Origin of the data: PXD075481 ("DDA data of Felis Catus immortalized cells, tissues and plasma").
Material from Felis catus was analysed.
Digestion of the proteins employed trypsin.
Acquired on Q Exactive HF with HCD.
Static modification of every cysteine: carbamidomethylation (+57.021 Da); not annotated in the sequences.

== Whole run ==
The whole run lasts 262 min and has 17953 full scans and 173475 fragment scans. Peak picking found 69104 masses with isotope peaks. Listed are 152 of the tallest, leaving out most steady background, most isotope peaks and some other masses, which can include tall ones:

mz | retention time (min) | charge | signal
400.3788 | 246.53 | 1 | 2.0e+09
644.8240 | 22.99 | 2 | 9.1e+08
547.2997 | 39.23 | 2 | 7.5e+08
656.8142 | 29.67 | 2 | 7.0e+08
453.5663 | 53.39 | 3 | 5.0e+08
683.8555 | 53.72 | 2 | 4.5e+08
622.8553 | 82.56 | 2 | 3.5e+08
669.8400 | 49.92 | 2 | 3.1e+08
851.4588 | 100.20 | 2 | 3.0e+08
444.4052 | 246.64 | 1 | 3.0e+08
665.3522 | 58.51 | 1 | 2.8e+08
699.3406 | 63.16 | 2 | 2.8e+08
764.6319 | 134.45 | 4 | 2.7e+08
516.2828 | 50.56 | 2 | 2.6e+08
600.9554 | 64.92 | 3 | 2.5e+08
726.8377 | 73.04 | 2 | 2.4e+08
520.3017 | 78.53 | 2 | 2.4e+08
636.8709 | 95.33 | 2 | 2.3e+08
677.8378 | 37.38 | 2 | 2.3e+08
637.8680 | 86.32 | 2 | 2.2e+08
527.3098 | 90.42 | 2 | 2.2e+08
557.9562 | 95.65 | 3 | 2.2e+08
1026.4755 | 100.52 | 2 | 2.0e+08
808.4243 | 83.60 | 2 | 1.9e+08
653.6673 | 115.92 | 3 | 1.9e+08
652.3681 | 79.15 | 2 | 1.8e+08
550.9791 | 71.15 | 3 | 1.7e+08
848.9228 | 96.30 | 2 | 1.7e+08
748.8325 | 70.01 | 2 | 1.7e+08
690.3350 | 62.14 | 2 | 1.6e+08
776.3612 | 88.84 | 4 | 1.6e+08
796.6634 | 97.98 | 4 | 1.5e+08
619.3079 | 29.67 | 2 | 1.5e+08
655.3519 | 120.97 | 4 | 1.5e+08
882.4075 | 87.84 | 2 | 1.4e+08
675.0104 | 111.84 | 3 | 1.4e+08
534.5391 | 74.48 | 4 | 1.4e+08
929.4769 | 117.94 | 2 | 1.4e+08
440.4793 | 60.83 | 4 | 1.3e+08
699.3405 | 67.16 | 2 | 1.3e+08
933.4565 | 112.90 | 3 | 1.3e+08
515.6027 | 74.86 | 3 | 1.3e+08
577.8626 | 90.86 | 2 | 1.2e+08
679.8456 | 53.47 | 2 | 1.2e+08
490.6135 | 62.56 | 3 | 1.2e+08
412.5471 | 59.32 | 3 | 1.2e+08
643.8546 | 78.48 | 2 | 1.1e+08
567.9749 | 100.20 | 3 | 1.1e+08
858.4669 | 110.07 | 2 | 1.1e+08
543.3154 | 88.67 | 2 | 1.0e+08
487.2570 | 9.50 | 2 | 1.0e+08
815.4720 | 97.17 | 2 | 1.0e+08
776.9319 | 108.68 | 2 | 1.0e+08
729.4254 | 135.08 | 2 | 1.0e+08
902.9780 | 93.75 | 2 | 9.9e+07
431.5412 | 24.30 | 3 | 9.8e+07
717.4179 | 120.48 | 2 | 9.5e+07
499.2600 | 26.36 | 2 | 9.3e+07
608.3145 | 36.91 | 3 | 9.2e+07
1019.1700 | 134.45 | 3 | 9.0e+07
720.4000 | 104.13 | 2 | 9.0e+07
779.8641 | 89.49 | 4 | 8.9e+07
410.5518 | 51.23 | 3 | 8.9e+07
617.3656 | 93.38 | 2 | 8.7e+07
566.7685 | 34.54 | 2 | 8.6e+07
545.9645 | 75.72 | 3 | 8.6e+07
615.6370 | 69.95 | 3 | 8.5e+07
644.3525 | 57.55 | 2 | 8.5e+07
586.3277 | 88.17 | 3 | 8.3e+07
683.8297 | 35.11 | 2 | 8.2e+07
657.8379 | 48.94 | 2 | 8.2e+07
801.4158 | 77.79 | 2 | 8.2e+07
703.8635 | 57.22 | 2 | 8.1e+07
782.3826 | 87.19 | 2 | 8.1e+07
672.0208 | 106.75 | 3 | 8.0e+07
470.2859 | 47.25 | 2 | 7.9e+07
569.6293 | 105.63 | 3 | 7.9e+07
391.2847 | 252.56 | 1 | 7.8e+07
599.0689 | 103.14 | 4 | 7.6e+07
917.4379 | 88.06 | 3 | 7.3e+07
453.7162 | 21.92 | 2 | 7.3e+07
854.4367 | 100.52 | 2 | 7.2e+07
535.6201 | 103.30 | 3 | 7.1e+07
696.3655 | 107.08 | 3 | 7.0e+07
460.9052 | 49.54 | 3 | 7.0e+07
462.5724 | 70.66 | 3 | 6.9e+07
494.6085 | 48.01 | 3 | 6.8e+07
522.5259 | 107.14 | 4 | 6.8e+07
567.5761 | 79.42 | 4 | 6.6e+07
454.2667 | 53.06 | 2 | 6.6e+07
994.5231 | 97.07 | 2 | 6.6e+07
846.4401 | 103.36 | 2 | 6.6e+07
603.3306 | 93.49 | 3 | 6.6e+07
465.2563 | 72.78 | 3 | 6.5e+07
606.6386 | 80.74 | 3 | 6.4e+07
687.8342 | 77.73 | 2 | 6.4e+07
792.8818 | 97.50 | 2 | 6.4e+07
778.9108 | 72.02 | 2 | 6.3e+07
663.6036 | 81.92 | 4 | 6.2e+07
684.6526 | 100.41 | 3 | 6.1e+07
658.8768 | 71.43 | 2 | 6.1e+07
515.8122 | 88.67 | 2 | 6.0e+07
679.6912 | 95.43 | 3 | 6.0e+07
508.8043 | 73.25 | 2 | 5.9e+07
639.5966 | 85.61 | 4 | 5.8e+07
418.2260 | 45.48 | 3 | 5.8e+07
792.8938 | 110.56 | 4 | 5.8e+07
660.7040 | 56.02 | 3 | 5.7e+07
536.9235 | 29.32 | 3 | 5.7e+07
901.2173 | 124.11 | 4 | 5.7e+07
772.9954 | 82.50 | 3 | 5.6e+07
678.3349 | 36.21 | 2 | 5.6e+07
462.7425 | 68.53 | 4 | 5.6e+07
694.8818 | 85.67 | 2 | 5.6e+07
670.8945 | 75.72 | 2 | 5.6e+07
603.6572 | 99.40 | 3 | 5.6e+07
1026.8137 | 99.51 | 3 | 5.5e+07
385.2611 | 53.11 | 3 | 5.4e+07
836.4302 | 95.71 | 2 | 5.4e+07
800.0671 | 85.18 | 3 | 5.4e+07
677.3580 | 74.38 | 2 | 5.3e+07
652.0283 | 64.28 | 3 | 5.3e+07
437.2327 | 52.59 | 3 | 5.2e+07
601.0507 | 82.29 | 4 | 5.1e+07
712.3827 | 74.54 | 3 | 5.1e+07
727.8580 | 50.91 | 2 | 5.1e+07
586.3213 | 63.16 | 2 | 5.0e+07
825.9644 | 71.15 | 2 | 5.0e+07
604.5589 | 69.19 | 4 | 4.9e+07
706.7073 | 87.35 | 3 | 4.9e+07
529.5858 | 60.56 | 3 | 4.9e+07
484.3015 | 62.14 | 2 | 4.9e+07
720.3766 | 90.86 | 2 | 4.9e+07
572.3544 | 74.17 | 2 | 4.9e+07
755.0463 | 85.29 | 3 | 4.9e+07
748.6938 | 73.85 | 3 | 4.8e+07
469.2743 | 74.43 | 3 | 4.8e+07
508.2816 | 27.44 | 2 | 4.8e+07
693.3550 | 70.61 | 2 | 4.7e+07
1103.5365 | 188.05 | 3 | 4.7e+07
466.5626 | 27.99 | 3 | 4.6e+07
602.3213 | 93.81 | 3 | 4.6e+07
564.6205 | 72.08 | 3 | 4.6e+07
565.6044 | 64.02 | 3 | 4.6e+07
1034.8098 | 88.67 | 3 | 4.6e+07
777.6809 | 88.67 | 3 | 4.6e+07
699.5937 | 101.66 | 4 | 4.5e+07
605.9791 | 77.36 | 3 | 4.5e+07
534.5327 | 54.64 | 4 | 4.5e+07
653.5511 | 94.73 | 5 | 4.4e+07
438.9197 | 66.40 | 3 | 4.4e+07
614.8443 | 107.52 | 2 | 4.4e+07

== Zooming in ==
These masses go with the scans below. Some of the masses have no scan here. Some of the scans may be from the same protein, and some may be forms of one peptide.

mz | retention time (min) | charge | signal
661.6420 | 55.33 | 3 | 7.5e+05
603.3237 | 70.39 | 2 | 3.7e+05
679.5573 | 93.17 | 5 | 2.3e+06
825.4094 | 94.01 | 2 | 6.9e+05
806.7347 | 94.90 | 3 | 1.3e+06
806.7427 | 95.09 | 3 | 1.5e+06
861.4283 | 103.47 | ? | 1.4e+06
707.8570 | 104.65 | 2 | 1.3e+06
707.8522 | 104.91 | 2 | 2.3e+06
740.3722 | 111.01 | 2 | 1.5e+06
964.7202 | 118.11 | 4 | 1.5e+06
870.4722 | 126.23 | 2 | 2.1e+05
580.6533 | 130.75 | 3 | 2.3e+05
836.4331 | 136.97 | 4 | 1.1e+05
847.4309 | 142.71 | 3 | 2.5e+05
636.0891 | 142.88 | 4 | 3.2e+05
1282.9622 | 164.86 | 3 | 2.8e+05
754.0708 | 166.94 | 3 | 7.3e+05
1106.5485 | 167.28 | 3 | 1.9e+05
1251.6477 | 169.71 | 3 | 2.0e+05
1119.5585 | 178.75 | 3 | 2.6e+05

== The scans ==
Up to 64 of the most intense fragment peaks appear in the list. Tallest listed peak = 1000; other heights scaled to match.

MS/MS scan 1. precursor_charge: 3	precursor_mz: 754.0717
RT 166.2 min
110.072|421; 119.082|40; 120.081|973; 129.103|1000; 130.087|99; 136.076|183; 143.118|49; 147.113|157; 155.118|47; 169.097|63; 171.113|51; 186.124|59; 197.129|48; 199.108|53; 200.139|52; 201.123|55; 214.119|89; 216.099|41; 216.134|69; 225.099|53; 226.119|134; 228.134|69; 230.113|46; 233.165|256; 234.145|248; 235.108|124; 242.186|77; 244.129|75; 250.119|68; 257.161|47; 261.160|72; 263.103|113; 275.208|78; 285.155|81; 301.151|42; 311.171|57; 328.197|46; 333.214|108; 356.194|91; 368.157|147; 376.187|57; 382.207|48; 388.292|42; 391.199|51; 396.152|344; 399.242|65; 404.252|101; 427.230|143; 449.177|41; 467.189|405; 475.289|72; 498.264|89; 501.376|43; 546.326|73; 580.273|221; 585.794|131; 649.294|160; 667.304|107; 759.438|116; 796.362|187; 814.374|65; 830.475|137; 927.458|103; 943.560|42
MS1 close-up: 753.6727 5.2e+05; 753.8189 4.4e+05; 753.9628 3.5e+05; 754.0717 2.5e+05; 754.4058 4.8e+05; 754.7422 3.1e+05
What it could be:
* [Acetyl]-TDHALSFLKDFLAGGVAAAVSK (confidence 99%)
From: ADP/ATP translocase (SLC25A4, A0ABI7X1I6)
Ions assigned:
- 110.072: imm(H)
- 120.081: imm(F)
- 129.103: y1-H2O
- 130.087: y1-NH3
- 143.118: int. VA-CO
- 147.113: y1
- 171.113: int. VA
- 201.123: int. LS
- 214.119: int. GGV
- 216.134: y2-H2O
- 228.134: int. GVA
- 233.165: int. FL-CO
- 234.145: y2
- 235.108: int. SF
- 242.186: int. LK
- 244.129: int. KD
- 261.160: int. FL
- 263.103: int. DF
- 285.155: int. AGGV
- 333.214: y3
- 368.157: a3
- 376.187: int. DFL
- 391.199: int. KDF
- 396.152: b3
- 404.252: y4
- 449.177: b4-H2O
- 467.189: b4
- 475.289: y5
- 546.326: y6
- 580.273: b5
- 585.794: b10^2
- 649.294: b6-H2O
- 667.304: b6
- 759.438: y9
- 796.362: b7-H2O
- 814.374: b7
- 830.475: y10
- 927.458: b8
- 943.560: y11

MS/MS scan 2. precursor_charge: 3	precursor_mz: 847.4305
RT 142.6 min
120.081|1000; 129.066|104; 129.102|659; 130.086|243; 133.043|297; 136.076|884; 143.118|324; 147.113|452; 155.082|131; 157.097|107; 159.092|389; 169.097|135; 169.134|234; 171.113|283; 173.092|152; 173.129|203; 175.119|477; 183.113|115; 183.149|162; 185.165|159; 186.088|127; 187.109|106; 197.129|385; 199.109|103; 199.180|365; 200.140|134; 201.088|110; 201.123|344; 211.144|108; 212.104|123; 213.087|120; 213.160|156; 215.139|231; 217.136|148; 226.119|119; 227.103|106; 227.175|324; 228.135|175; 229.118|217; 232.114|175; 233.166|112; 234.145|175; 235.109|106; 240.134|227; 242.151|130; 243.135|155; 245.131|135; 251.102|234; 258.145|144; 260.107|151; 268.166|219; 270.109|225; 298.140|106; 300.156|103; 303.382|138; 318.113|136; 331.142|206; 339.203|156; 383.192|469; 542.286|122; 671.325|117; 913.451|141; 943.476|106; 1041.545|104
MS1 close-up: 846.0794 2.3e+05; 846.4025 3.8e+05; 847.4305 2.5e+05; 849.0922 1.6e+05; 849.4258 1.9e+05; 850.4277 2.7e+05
What it could be:
* GICVLLGISLEDTQKELEHMVR (confidence 90%)
From: D-aminoacyl-tRNA deacylase (DTD1, A0ABI7VWJ7)
Ions assigned:
- 133.043: imm(C(cam))
- 143.118: a2
- 171.113: b2
- 175.119: y1
- 331.142: b3
- 542.286: y4
- 671.325: y5
- 913.451: y7
- 1041.545: y8

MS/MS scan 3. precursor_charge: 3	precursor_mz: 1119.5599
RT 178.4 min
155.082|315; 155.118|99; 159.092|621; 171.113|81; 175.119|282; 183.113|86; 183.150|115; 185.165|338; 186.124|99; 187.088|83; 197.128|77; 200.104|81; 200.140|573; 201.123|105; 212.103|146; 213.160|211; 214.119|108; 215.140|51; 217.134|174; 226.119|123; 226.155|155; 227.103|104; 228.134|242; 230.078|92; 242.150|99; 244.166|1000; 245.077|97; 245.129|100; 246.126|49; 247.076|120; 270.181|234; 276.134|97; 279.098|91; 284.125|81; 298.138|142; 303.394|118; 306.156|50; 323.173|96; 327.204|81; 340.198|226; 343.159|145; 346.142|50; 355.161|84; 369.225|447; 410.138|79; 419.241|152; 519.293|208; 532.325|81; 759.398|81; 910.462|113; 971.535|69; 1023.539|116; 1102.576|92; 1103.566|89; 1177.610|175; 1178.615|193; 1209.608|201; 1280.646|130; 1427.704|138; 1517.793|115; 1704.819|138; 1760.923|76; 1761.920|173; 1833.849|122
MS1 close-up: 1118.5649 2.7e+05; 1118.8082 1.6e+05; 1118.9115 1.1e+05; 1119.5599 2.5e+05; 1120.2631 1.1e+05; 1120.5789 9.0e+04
What it could be:
* LVGVGPEALGLQEFLEGGYFAGELYLDESKR (confidence 90%)
From: Peroxiredoxin like 2B (PRXL2B, A0ABI7ZA04)
Ions assigned:
- 175.119: y1
- 185.165: a2
- 213.160: b2
- 214.119: int. GVG
- 242.150: int. ALG
- 270.181: b3
- 276.134: int. FAG
- 284.125: int. GPE
- 298.138: int. PEA
- 355.161: int. GPEA
- 519.293: y4
- 910.462: y7
- 1023.539: y8
- 1209.608: y10
- 1280.646: y11
- 1427.704: y12
- 1704.819: y15
- 1833.849: y16

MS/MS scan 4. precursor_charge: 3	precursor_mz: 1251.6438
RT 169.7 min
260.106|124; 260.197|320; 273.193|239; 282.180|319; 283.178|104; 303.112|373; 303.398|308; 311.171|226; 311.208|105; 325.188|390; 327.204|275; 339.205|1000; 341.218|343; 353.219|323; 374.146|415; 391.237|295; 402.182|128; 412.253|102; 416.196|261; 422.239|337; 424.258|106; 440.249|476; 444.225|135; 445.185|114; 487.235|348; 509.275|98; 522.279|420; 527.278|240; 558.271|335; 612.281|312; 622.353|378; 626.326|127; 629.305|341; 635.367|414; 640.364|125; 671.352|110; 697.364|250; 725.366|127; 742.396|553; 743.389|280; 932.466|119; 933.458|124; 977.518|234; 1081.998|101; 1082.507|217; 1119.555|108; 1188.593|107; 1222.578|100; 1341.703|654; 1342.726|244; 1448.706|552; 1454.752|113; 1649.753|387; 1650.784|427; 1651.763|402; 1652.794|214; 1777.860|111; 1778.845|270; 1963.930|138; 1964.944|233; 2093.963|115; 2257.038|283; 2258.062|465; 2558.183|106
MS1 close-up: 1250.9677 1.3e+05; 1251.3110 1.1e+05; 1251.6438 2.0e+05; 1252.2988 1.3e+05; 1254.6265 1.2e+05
What it could be:
* LAACVNLIPQITSIYEWKGELEEDN[Deamidated]EVLMMIK selected as M+2 (confidence 85%)
From: CutA divalent cation tolerance homolog (CUTA, A0ABI8AFD8)
Ions assigned:
- 260.197: y2
- 303.112: int. AAC
- 327.204: int. VNL
- 339.205: int. IPQ
- 341.218: int. NLI
- 374.146: int. CVN
- 391.237: y3
- 402.182: int. AACV
- 416.196: b4
- 440.249: int. PQIT
- 444.225: int. EWK
- 445.185: int. ACVN
- 487.235: int. CVNL
- 522.279: y4
- 612.281: b6-NH3
- 629.305: b6
- 635.367: y5
- 640.364: int. PQITSI
- 725.366: b7-NH3
- 742.396: b7
- 1222.578: y10
- 1448.706: y24^2
- 1650.784: y14
- 1778.845: y15
- 1964.944: y16
- 2093.963: y17
- 2257.038: y18
- 2558.183: y21

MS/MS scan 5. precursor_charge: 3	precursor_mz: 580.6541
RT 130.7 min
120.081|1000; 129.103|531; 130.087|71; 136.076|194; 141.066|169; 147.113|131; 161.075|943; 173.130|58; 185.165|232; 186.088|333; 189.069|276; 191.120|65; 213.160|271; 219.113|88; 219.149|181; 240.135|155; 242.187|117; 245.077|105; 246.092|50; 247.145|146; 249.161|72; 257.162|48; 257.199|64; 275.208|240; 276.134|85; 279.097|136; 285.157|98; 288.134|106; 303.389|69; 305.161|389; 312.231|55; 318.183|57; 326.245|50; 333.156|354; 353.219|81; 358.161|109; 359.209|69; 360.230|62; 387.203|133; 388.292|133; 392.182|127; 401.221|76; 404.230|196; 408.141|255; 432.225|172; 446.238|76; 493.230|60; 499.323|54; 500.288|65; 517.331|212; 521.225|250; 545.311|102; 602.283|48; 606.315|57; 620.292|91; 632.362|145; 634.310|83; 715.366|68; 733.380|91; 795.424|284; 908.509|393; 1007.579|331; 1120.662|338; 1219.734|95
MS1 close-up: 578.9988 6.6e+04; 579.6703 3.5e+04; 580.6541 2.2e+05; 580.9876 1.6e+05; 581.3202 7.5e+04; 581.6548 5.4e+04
What it could be:
* GMGGAFVLVLYDEIKK (confidence 65%)
* GMGGAFVLVLYDELKK (confidence 30%)
The sequence fits with Ile and with Leu.
From: ADP/ATP translocase (SLC25A4, A0ABI7X1I6)
Ions assigned under the best match:
- 120.081: imm(F)
- 129.103: y1-H2O
- 130.087: y1-NH3
- 136.076: imm(Y)
- 147.113: y1
- 161.075: a2
- 185.165: int. VL-CO
- 186.088: int. GGA
- 189.069: b2
- 191.120: int. AF-CO
- 213.160: int. VL
- 219.113: int. AF
- 219.149: int. FV-CO
- 242.187: int. IK
- 245.077: int. DE
- 246.092: b3
- 247.145: int. FV
- 257.199: y2-H2O
- 275.208: y2
- 276.134: int. GAF
- 279.097: int. YD
- 312.231: int. VLV
- 318.183: int. AFV
- 326.245: int. LVL
- 333.156: int. GGAF
- 358.161: int. DEI
- 360.230: int. FVL
- 388.292: y3
- 392.182: int. LYD
- 408.141: int. YDE
- 499.323: y4-H2O
- 517.331: y4
- 521.225: int. LYDE
- 602.283: b7-H2O
- 620.292: b7
- 632.362: y5
- 715.366: b8-H2O
- 795.424: y6
- 908.509: y7
- 1007.579: y8
- 1120.662: y9
- 1219.734: y10

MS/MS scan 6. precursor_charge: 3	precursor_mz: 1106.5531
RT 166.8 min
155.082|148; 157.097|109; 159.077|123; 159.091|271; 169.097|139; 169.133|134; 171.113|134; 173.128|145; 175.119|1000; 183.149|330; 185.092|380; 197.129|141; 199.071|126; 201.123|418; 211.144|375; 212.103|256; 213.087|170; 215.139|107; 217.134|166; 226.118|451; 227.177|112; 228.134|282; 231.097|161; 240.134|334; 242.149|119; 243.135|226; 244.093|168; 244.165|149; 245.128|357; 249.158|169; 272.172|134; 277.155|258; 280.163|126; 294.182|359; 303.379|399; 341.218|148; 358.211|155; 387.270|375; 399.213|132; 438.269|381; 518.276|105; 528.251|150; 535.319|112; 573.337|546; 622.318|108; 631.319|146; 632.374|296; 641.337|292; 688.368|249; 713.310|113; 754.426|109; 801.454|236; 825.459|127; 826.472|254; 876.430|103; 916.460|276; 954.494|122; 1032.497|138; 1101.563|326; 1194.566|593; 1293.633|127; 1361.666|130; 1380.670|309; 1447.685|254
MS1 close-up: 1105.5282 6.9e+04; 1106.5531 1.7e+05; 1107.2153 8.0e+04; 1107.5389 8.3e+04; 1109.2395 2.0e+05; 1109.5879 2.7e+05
What it could be:
* SPLPFLPGTSPSADGPDSFSCVFEAILESHR (confidence 90%)
From: Pleckstrin and Sec7 domain containing (PSD, A0ABI7X9S0)
Ions assigned:
- 157.097: a2
- 175.119: y1
- 185.092: b2
- 244.093: int. ADG
- 280.163: b3-H2O
- 358.211: int. LPF
- 399.213: y3
- 528.251: y4
- 641.337: y5
- 754.426: y6
- 825.459: y7
- 954.494: y8
- 1101.563: y9
- 1447.685: y12

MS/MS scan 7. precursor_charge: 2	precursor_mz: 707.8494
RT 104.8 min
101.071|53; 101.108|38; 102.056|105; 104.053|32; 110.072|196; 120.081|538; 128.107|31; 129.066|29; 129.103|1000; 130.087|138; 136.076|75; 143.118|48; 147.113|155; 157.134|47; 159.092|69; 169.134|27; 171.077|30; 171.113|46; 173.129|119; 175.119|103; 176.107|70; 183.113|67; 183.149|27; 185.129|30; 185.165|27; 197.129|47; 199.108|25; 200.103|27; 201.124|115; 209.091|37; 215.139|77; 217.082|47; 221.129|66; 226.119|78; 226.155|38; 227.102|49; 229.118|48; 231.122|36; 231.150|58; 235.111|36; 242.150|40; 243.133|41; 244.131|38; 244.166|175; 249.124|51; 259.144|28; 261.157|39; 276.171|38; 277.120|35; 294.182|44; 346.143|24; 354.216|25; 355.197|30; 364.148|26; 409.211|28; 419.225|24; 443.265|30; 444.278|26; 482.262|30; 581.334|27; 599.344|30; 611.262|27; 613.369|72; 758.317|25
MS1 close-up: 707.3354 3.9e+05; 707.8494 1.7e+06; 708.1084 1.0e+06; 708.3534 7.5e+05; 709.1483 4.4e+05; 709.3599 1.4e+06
What it could be:
* VTVEDLFSDDFK (confidence 90%)
From: A-type potassium channel modulatory protein DPP6 (DPP6, A0ABI7VU36)
Ions assigned:
- 101.108: imm(K)
- 102.056: imm(E)
- 120.081: imm(F)
- 129.103: y1-H2O
- 130.087: y1-NH3
- 147.113: y1
- 173.129: a2
- 183.113: b2-H2O
- 201.124: b2
- 276.171: y2-H2O
- 294.182: y2
- 409.211: y3
- 611.262: y5

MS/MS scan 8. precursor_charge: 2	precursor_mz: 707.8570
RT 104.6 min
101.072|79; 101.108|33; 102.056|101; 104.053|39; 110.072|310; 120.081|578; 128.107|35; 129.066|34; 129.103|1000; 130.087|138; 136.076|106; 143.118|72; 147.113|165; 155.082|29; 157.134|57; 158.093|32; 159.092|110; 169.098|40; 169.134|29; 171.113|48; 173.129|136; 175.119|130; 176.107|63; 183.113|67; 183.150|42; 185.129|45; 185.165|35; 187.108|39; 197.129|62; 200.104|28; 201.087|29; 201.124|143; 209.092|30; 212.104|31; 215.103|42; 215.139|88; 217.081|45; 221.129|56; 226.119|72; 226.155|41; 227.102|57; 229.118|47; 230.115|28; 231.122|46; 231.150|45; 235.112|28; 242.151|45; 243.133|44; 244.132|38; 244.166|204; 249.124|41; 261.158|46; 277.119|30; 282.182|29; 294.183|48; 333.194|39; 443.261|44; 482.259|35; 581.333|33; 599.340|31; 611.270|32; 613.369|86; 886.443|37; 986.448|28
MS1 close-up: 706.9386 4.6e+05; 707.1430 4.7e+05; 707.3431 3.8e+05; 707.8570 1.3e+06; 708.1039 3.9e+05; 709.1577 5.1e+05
The same precursor as scan 7 and at about the same time. Recurring here: that scan's b2, y1, y2 and y5.
What it could be:
* VTVEDLFSDDFK (confidence 90%)
From: A-type potassium channel modulatory protein DPP6 (DPP6, A0ABI7VU36)
Ions assigned:
- 101.108: imm(K)
- 102.056: imm(E)
- 120.081: imm(F)
- 129.103: y1-H2O
- 130.087: y1-NH3
- 147.113: y1
- 173.129: a2
- 183.113: b2-H2O
- 201.124: b2
- 282.182: b3-H2O
- 294.183: y2
- 611.270: y5
- 986.448: y8

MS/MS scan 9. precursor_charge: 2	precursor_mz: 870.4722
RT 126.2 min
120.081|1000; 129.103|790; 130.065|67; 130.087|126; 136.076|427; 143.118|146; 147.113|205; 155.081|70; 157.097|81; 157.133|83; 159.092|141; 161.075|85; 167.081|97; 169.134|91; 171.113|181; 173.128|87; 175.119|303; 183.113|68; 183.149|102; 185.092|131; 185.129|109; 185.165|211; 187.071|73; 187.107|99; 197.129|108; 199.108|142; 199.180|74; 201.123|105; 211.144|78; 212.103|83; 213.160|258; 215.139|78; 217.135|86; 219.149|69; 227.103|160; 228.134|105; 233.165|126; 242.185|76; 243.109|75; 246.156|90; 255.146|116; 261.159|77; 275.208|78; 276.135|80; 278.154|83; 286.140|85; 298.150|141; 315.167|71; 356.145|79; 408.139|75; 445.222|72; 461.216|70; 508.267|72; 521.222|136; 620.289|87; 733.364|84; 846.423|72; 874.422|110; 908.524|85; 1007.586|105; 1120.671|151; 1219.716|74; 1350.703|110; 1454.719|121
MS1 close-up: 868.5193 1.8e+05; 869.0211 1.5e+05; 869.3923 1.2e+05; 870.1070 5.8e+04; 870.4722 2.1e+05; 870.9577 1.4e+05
What it could be:
* GMGGAFVLVLYDEIKK (confidence 60%)
* GMGGAFVLVLYDELKK (confidence 30%)
The sequence fits with Ile and with Leu.
From: ADP/ATP translocase (SLC25A4, A0ABI7X1I6)
Ions assigned under the best match:
- 120.081: imm(F)
- 129.103: y1-H2O
- 130.087: y1-NH3
- 136.076: imm(Y)
- 147.113: y1
- 161.075: a2
- 275.208: y2
- 276.135: int. GAF
- 356.145: b5-H2O
- 521.222: b6
- 620.289: b7
- 733.364: b8
- 908.524: y7
- 1007.586: y8
- 1120.671: y9
- 1219.716: y10

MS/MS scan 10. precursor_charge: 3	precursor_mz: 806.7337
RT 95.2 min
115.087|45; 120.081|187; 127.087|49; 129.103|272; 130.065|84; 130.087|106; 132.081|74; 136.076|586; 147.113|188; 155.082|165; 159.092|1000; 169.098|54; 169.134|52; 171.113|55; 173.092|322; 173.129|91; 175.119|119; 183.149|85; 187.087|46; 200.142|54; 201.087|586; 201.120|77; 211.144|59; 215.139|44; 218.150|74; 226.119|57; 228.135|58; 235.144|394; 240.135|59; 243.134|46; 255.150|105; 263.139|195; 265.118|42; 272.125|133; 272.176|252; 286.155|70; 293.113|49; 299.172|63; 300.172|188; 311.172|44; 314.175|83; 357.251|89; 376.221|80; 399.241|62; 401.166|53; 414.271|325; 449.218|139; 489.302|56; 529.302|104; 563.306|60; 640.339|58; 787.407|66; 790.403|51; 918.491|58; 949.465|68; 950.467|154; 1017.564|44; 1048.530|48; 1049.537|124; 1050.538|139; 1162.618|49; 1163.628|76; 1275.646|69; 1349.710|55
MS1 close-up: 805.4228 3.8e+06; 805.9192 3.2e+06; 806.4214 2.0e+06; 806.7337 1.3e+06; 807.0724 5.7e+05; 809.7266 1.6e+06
What it could be:
* AEAELMTVQAVEEVKDADISAAK (confidence 99%)
From: Protein kinase domain-containing protein (CAMK4, A0ABI7YW22)
Ions assigned:
- 129.103: y1-H2O
- 130.087: y1-NH3
- 147.113: y1
- 173.092: a2
- 200.142: y2-H2O
- 201.087: b2
- 218.150: y2
- 272.125: b3
- 299.172: int. VQA
- 376.221: y4
- 401.166: b4
- 489.302: y5
- 787.407: y15^2
- 790.403: y8
- 918.491: y9
- 1017.564: y10
- 1275.646: y12

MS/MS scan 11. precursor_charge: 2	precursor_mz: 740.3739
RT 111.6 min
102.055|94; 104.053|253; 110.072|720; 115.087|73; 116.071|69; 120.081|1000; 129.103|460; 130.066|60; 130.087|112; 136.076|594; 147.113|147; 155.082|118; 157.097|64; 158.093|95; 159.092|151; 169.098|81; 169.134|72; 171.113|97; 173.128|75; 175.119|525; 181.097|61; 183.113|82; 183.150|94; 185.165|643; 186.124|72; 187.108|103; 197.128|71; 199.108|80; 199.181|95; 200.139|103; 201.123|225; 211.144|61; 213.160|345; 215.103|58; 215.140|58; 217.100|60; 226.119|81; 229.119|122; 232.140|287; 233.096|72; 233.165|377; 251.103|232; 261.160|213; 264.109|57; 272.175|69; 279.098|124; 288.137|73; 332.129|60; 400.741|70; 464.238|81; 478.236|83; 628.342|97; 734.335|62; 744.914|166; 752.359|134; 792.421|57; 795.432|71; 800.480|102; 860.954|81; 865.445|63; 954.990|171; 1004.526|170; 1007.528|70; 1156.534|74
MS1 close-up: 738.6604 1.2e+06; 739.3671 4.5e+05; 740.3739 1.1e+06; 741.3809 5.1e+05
What it could be: unidentified

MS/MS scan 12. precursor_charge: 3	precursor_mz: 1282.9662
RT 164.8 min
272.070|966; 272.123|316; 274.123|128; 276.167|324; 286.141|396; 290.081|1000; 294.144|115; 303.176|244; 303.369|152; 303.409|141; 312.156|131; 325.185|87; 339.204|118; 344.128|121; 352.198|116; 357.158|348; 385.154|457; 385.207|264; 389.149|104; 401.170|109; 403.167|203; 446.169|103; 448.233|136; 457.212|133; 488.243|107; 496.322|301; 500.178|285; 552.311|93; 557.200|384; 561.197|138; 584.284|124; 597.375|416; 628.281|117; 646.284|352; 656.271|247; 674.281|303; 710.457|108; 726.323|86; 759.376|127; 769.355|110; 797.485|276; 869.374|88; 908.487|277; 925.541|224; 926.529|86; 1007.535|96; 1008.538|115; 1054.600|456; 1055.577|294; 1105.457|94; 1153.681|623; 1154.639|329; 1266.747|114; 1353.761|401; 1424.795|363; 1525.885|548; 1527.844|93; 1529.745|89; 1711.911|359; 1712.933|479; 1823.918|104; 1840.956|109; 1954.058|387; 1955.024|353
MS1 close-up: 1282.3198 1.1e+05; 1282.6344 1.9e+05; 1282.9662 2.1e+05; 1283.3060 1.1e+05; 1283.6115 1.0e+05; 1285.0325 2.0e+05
What it could be:
* ECIDGVLGGEDYNQNNINQWTASIVEQSLTHLVK selected as M+2 (confidence 75%)
* ECIDGVLGGEDYNQNNIN[Deamidated]QWTASIVEQSLTHLVK selected as M+1 (confidence 5%)
Deamidation and a 13C precursor both add about 1 Da.
From: Dynein light chain Tctex-type 3 (DYNLT3, A0ABI7VVF4), if the peptide is right
Ions assigned under the best match:
- 272.070: b2-H2O
- 272.123: int. DGV
- 274.123: int. CI
- 286.141: int. IDG
- 290.081: b2
- 352.198: int. LTH
- 385.154: b3-H2O
- 385.207: int. IDGV
- 389.149: int. CID
- 403.167: b3
- 446.169: int. CIDG
- 496.322: y4
- 500.178: b4-H2O
- 557.200: b5-H2O
- 597.375: y5
- 646.284: a6
- 656.271: b6-H2O
- 674.281: b6
- 710.457: y6
- 769.355: b7-H2O
- 797.485: y7
- 925.541: y8
- 1054.600: y9
- 1266.747: y11
- 1353.761: y12
- 1424.795: y13
- 1525.885: y14
- 1529.745: y27^2
- 1711.911: y15
- 1954.058: y17

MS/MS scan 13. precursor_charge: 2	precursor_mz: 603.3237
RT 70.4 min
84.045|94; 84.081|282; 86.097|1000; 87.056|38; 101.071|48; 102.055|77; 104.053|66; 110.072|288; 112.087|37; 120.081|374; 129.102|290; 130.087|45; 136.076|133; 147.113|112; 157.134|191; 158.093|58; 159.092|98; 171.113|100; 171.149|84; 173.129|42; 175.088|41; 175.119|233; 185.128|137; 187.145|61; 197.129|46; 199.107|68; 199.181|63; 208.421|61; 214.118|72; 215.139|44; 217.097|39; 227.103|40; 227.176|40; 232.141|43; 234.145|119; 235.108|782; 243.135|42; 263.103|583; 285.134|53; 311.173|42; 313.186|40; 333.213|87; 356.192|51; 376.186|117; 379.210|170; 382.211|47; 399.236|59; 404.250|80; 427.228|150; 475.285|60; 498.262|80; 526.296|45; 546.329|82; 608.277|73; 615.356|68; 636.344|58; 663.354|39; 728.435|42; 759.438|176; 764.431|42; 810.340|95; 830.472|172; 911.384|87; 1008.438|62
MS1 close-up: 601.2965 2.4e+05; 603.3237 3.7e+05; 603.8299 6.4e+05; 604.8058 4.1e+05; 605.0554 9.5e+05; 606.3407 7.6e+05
Relative to scan 1, the neutral mass is about 1054.56 Da lighter. Shared peaks include scan 1's y1, y2, y3, y4, y5, y6, y9 and y10.
What it could be:
* DFLAGGVAAAVSK (confidence 99%)
From: ADP/ATP translocase (SLC25A4, A0ABI7X1I6)
Ions assigned:
- 84.081: imm(K-NH3)
- 86.097: imm(L/I)
- 120.081: imm(F)
- 129.102: y1-H2O
- 130.087: y1-NH3
- 147.113: y1
- 157.134: int. LA-CO
- 171.113: int. VA
- 185.128: int. LA
- 214.118: int. GGV
- 234.145: y2
- 235.108: a2
- 263.103: b2
- 313.186: int. VAAA
- 333.213: y3
- 376.186: b3
- 404.250: y4
- 475.285: y5
- 546.329: y6
- 759.438: y9
- 830.472: y10

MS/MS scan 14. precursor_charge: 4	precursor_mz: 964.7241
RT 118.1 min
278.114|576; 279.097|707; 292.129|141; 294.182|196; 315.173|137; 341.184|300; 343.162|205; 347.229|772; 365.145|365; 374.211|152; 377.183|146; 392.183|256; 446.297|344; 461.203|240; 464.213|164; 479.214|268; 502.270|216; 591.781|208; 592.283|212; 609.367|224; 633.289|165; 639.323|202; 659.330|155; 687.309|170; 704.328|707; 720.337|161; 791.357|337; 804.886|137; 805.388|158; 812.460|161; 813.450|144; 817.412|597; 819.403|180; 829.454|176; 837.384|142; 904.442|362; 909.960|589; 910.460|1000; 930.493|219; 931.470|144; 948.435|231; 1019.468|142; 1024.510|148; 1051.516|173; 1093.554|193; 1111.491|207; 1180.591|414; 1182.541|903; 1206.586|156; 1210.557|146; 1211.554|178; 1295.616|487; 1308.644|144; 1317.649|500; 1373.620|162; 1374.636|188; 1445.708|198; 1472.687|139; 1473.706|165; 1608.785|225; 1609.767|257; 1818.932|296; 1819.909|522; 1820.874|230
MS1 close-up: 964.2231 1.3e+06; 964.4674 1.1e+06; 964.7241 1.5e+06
What it could be:
* YDISPDKEYALFSYNVEPIYQHSYTGYYVLSK selected as M+3 (confidence 65%)
* YDISPDKEYALFSYN[Deamidated]VEPIYQHSYTGYYVLSK selected as M+2 (confidence 30%)
Deamidation and a 13C precursor both add about 1 Da.
From: A-type potassium channel modulatory protein DPP6 (DPP6, A0ABI7VU36)
Ions assigned under the best match:
- 278.114: int. YN
- 279.097: b2
- 292.129: int. YQ
- 341.184: int. PDK
- 343.162: int. NVE
- 347.229: y3
- 365.145: int. SYN
- 374.211: int. PIY
- 377.183: int. YNV
- 392.183: b3
- 446.297: y4
- 461.203: b4-H2O
- 464.213: int. SYNV
- 479.214: b4
- 502.270: int. PIYQ
- 609.367: y5
- 633.289: int. PDKEY
- 639.323: int. PIYQH
- 659.330: y11^2
- 704.328: int. PDKEYA
- 804.886: y13^2
- 805.388: y13^2 M+1
- 819.403: b7
- 829.454: y7
- 909.960: y15^2
- 910.460: y15^2 M+1
- 930.493: y8
- 948.435: b8
- 1093.554: y9
- 1111.491: b9
- 1180.591: y10
- 1182.541: b10
- 1295.616: b11
- 1317.649: y11
- 1445.708: y12
- 1608.785: y13
- 1818.932: y15

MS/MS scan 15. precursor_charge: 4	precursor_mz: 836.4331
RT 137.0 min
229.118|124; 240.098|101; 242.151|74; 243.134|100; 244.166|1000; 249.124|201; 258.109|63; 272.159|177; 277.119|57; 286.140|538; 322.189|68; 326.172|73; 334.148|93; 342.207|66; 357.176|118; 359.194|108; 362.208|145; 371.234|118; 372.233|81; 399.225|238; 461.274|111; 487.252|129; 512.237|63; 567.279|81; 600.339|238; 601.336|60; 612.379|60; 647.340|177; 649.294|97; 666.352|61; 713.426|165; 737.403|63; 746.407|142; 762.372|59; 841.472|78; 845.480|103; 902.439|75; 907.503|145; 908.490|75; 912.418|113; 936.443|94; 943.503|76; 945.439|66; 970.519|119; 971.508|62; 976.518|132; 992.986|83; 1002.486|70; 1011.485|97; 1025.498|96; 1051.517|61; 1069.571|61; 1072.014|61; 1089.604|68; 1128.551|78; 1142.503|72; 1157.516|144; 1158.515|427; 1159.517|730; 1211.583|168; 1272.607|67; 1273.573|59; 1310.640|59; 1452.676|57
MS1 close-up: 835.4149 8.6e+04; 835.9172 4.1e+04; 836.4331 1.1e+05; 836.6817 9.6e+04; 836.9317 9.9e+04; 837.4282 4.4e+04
What it could be:
* GLTPEVADHIGDYVQQHGGVSLVEQLLQDPK (confidence 90%)
From: Histidine--tRNA ligase, cytoplasmic (HARS1, A0ABI8AAL7)
Ions assigned:
- 244.166: y2
- 272.159: b3
- 286.140: int. VAD
- 326.172: int. PEV
- 357.176: int. VEQ
- 359.194: y3
- 487.252: y4
- 512.237: int. PEVAD
- 600.339: y5
- 649.294: int. PEVADH
- 713.426: y6
- 841.472: y7
- 902.439: b9-H2O
- 970.519: y8
- 1069.571: y9
- 1072.014: b21-H2O^2
- 1128.551: b22-H2O^2

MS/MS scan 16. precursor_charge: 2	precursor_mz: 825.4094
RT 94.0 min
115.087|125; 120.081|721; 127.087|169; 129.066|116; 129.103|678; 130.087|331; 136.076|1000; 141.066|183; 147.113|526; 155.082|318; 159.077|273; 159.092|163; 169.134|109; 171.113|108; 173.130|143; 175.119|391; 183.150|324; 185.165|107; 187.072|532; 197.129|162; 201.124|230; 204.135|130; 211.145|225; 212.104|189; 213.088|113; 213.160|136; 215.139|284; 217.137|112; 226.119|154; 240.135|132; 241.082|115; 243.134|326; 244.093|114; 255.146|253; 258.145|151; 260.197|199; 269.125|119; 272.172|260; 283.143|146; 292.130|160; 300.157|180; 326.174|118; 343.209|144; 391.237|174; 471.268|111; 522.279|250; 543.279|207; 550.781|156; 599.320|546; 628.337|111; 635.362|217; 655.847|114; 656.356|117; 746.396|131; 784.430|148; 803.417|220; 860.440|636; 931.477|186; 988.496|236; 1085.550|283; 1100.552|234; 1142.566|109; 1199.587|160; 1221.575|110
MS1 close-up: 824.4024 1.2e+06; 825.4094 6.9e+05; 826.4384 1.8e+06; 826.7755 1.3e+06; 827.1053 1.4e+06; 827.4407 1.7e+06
What it could be:
* GELEEDNEVLMMIK (confidence 90%)
From: CutA divalent cation tolerance homolog (CUTA, A0ABI8AFD8)
Ions assigned:
- 129.103: y1-H2O
- 130.087: y1-NH3
- 147.113: y1
- 159.077: a2
- 187.072: b2
- 260.197: y2
- 300.157: b3
- 391.237: y3
- 522.279: y4
- 635.362: y5
- 1221.575: y10

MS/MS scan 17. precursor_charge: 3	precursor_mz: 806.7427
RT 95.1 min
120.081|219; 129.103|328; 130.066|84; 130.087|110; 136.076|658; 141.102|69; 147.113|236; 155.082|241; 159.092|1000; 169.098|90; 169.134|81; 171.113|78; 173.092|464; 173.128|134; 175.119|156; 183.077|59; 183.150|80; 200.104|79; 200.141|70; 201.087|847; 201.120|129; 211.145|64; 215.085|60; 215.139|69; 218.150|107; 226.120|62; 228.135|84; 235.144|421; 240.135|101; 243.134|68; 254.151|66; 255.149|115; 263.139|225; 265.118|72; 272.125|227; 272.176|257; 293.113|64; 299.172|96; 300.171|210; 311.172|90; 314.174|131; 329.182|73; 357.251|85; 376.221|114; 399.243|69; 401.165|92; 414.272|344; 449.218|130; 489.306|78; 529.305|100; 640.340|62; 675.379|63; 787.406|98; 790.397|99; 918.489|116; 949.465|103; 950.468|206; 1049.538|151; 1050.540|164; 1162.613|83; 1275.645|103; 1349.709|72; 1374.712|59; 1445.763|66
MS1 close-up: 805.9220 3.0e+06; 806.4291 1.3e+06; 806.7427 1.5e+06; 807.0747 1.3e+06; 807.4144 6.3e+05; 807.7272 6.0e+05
The same precursor as scan 10 and at about the same time. Shared peaks include that scan's y1, y2, y4, y5, y8, y9, y12 and y15^2.
What it could be:
* AEAELMTVQAVEEVKDADISAAK (confidence 99%)
From: Protein kinase domain-containing protein (CAMK4, A0ABI7YW22)
Ions assigned:
- 129.103: y1-H2O
- 130.087: y1-NH3
- 147.113: y1
- 173.092: a2
- 183.077: b2-H2O
- 200.141: y2-H2O
- 201.087: b2
- 201.120: y2-NH3
- 218.150: y2
- 272.125: b3
- 299.172: int. VQA
- 314.174: int. AEL
- 329.182: y7-H2O^2
- 376.221: y4
- 401.165: b4
- 489.306: y5
- 787.406: y15^2
- 790.397: y8
- 918.489: y9
- 1275.645: y12
- 1374.712: y13
- 1445.763: y14

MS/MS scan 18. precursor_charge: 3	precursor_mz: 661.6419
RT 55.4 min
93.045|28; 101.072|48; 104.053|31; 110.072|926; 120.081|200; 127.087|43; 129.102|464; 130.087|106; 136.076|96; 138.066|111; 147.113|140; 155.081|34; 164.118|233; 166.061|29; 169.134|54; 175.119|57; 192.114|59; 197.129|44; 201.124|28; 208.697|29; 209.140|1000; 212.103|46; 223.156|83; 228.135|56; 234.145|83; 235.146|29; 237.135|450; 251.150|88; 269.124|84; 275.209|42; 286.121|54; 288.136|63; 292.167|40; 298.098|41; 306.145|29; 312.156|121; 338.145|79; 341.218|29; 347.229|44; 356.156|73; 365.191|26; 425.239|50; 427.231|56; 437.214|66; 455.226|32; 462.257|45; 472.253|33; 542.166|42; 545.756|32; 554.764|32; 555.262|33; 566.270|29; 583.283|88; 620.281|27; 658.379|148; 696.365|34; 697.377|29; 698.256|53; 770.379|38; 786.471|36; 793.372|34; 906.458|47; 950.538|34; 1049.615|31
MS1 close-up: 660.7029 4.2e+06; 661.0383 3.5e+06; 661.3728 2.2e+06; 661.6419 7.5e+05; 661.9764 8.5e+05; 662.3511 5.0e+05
What it could be:
* HCDEVGFNVDEAHNIVK (confidence 90%)
From: Dynein light chain Tctex-type 3 (DYNLT3, A0ABI7VVF4)
Ions assigned:
- 110.072: imm(H)
- 120.081: imm(F)
- 129.102: y1-H2O
- 130.087: y1-NH3
- 147.113: y1
- 298.098: b2
- 338.145: int. EAH
- 365.191: int. HNI
- 542.166: b4
- 698.256: b6
Likely interfering peptide: HVPGGGSVQIVYKPVDLSK, 3+, precursor 660.70. Ions: y2 234.145, b2 237.135, y3 347.229, y4 462.257, y6 658.379, y7 786.471

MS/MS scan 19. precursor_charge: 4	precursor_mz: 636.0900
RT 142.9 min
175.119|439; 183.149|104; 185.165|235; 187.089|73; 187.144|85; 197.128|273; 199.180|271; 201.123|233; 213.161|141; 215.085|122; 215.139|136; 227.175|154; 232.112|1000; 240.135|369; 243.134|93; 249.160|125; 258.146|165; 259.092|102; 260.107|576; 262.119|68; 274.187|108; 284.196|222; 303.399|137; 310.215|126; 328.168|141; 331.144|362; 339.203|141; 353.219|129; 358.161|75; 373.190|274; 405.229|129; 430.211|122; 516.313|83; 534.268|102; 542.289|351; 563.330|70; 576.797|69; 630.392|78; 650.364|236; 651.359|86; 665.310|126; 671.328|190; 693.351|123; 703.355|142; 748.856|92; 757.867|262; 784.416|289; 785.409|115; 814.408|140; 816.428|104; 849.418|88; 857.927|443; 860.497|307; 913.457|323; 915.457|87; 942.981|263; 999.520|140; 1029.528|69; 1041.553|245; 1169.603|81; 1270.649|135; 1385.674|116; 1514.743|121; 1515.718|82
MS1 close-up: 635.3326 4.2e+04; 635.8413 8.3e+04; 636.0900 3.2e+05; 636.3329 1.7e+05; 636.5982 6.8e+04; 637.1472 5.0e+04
What it could be:
* GICVLLGISLEDTQKELEHMVR selected as M+1 (confidence 99%)
From: D-aminoacyl-tRNA deacylase (DTD1, A0ABI7VWJ7)
Ions assigned:
- 175.119: y1
- 240.135: int. GIS-H2O
- 258.146: int. GIS
- 274.187: y2
- 284.196: int. LLG
- 331.144: b3
- 358.161: int. LED
- 373.190: int. ICV
- 405.229: y3
- 430.211: b4
- 542.289: y4
- 576.797: y9-NH3^2
- 671.328: y5
- 693.351: y11^2
- 748.856: y12-H2O^2
- 757.867: y12^2
- 784.416: y6
- 814.408: y13^2
- 849.418: y14-NH3^2
- 857.927: y14^2
- 913.457: y7
- 942.981: y16^2
- 999.520: y17^2
- 1041.553: y8
- 1169.603: y9
- 1385.674: y11
- 1514.743: y12

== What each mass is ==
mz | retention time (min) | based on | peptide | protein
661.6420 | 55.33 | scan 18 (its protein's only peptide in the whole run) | HCDEVGFNVDEAHNIVK | DYNLT3 (rests on one peptide)
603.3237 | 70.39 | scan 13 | DFLAGGVAAAVSK | SLC25A4
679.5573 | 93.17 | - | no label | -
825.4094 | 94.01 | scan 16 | GELEEDNEVLMMIK | CUTA
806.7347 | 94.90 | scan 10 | AEAELMTVQAVEEVKDADISAAK | CAMK4
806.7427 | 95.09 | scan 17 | AEAELMTVQAVEEVKDADISAAK | CAMK4
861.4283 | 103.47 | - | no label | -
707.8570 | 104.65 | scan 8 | VTVEDLFSDDFK | DPP6
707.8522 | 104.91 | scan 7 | VTVEDLFSDDFK | DPP6
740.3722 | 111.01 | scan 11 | no label | -
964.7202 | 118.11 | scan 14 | YDISPDKEYALFSYNVEPIYQHSYTGYYVLSK selected as M+3 (uncertain) | DPP6
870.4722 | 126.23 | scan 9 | GMGGAFVLVLYDEIKK (I or L uncertain) | SLC25A4
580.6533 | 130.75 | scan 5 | GMGGAFVLVLYDEIKK (I or L uncertain) | SLC25A4
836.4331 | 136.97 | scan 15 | GLTPEVADHIGDYVQQHGGVSLVEQLLQDPK | HARS1
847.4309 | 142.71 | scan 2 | GICVLLGISLEDTQKELEHMVR | DTD1
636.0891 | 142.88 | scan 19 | GICVLLGISLEDTQKELEHMVR selected as M+1 | DTD1
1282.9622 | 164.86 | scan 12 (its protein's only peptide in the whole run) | ECIDGVLGGEDYNQNNINQWTASIVEQSLTHLVK selected as M+2 (uncertain) | DYNLT3, if the peptide is right (rests on one peptide)
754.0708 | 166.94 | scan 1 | [Acetyl]-TDHALSFLKDFLAGGVAAAVSK | SLC25A4
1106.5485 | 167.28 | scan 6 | SPLPFLPGTSPSADGPDSFSCVFEAILESHR | PSD
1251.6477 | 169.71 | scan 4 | LAACVNLIPQITSIYEWKGELEEDN[Deamidated]EVLMMIK selected as M+2 | CUTA
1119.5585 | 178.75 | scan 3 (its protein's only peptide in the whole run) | LVGVGPEALGLQEFLEGGYFAGELYLDESKR | PRXL2B (rests on one peptide)

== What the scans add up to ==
- Scans 1, 5, 9 and 13: 3 peptides of ADP/ATP translocase (SLC25A4, A0ABI7X1I6). These scans cover residues 2-23 and 281-296 of its 298 residues.
- Scans 4 and 16: 2 peptides of CutA divalent cation tolerance homolog (CUTA, A0ABI8AFD8). These scans cover residues 99-130 of its 185 residues.
- Scans 7, 8 and 14: 2 peptides of A-type potassium channel modulatory protein DPP6 (DPP6, A0ABI7VU36). These scans cover residues 131-142 and 192-223 of its 865 residues.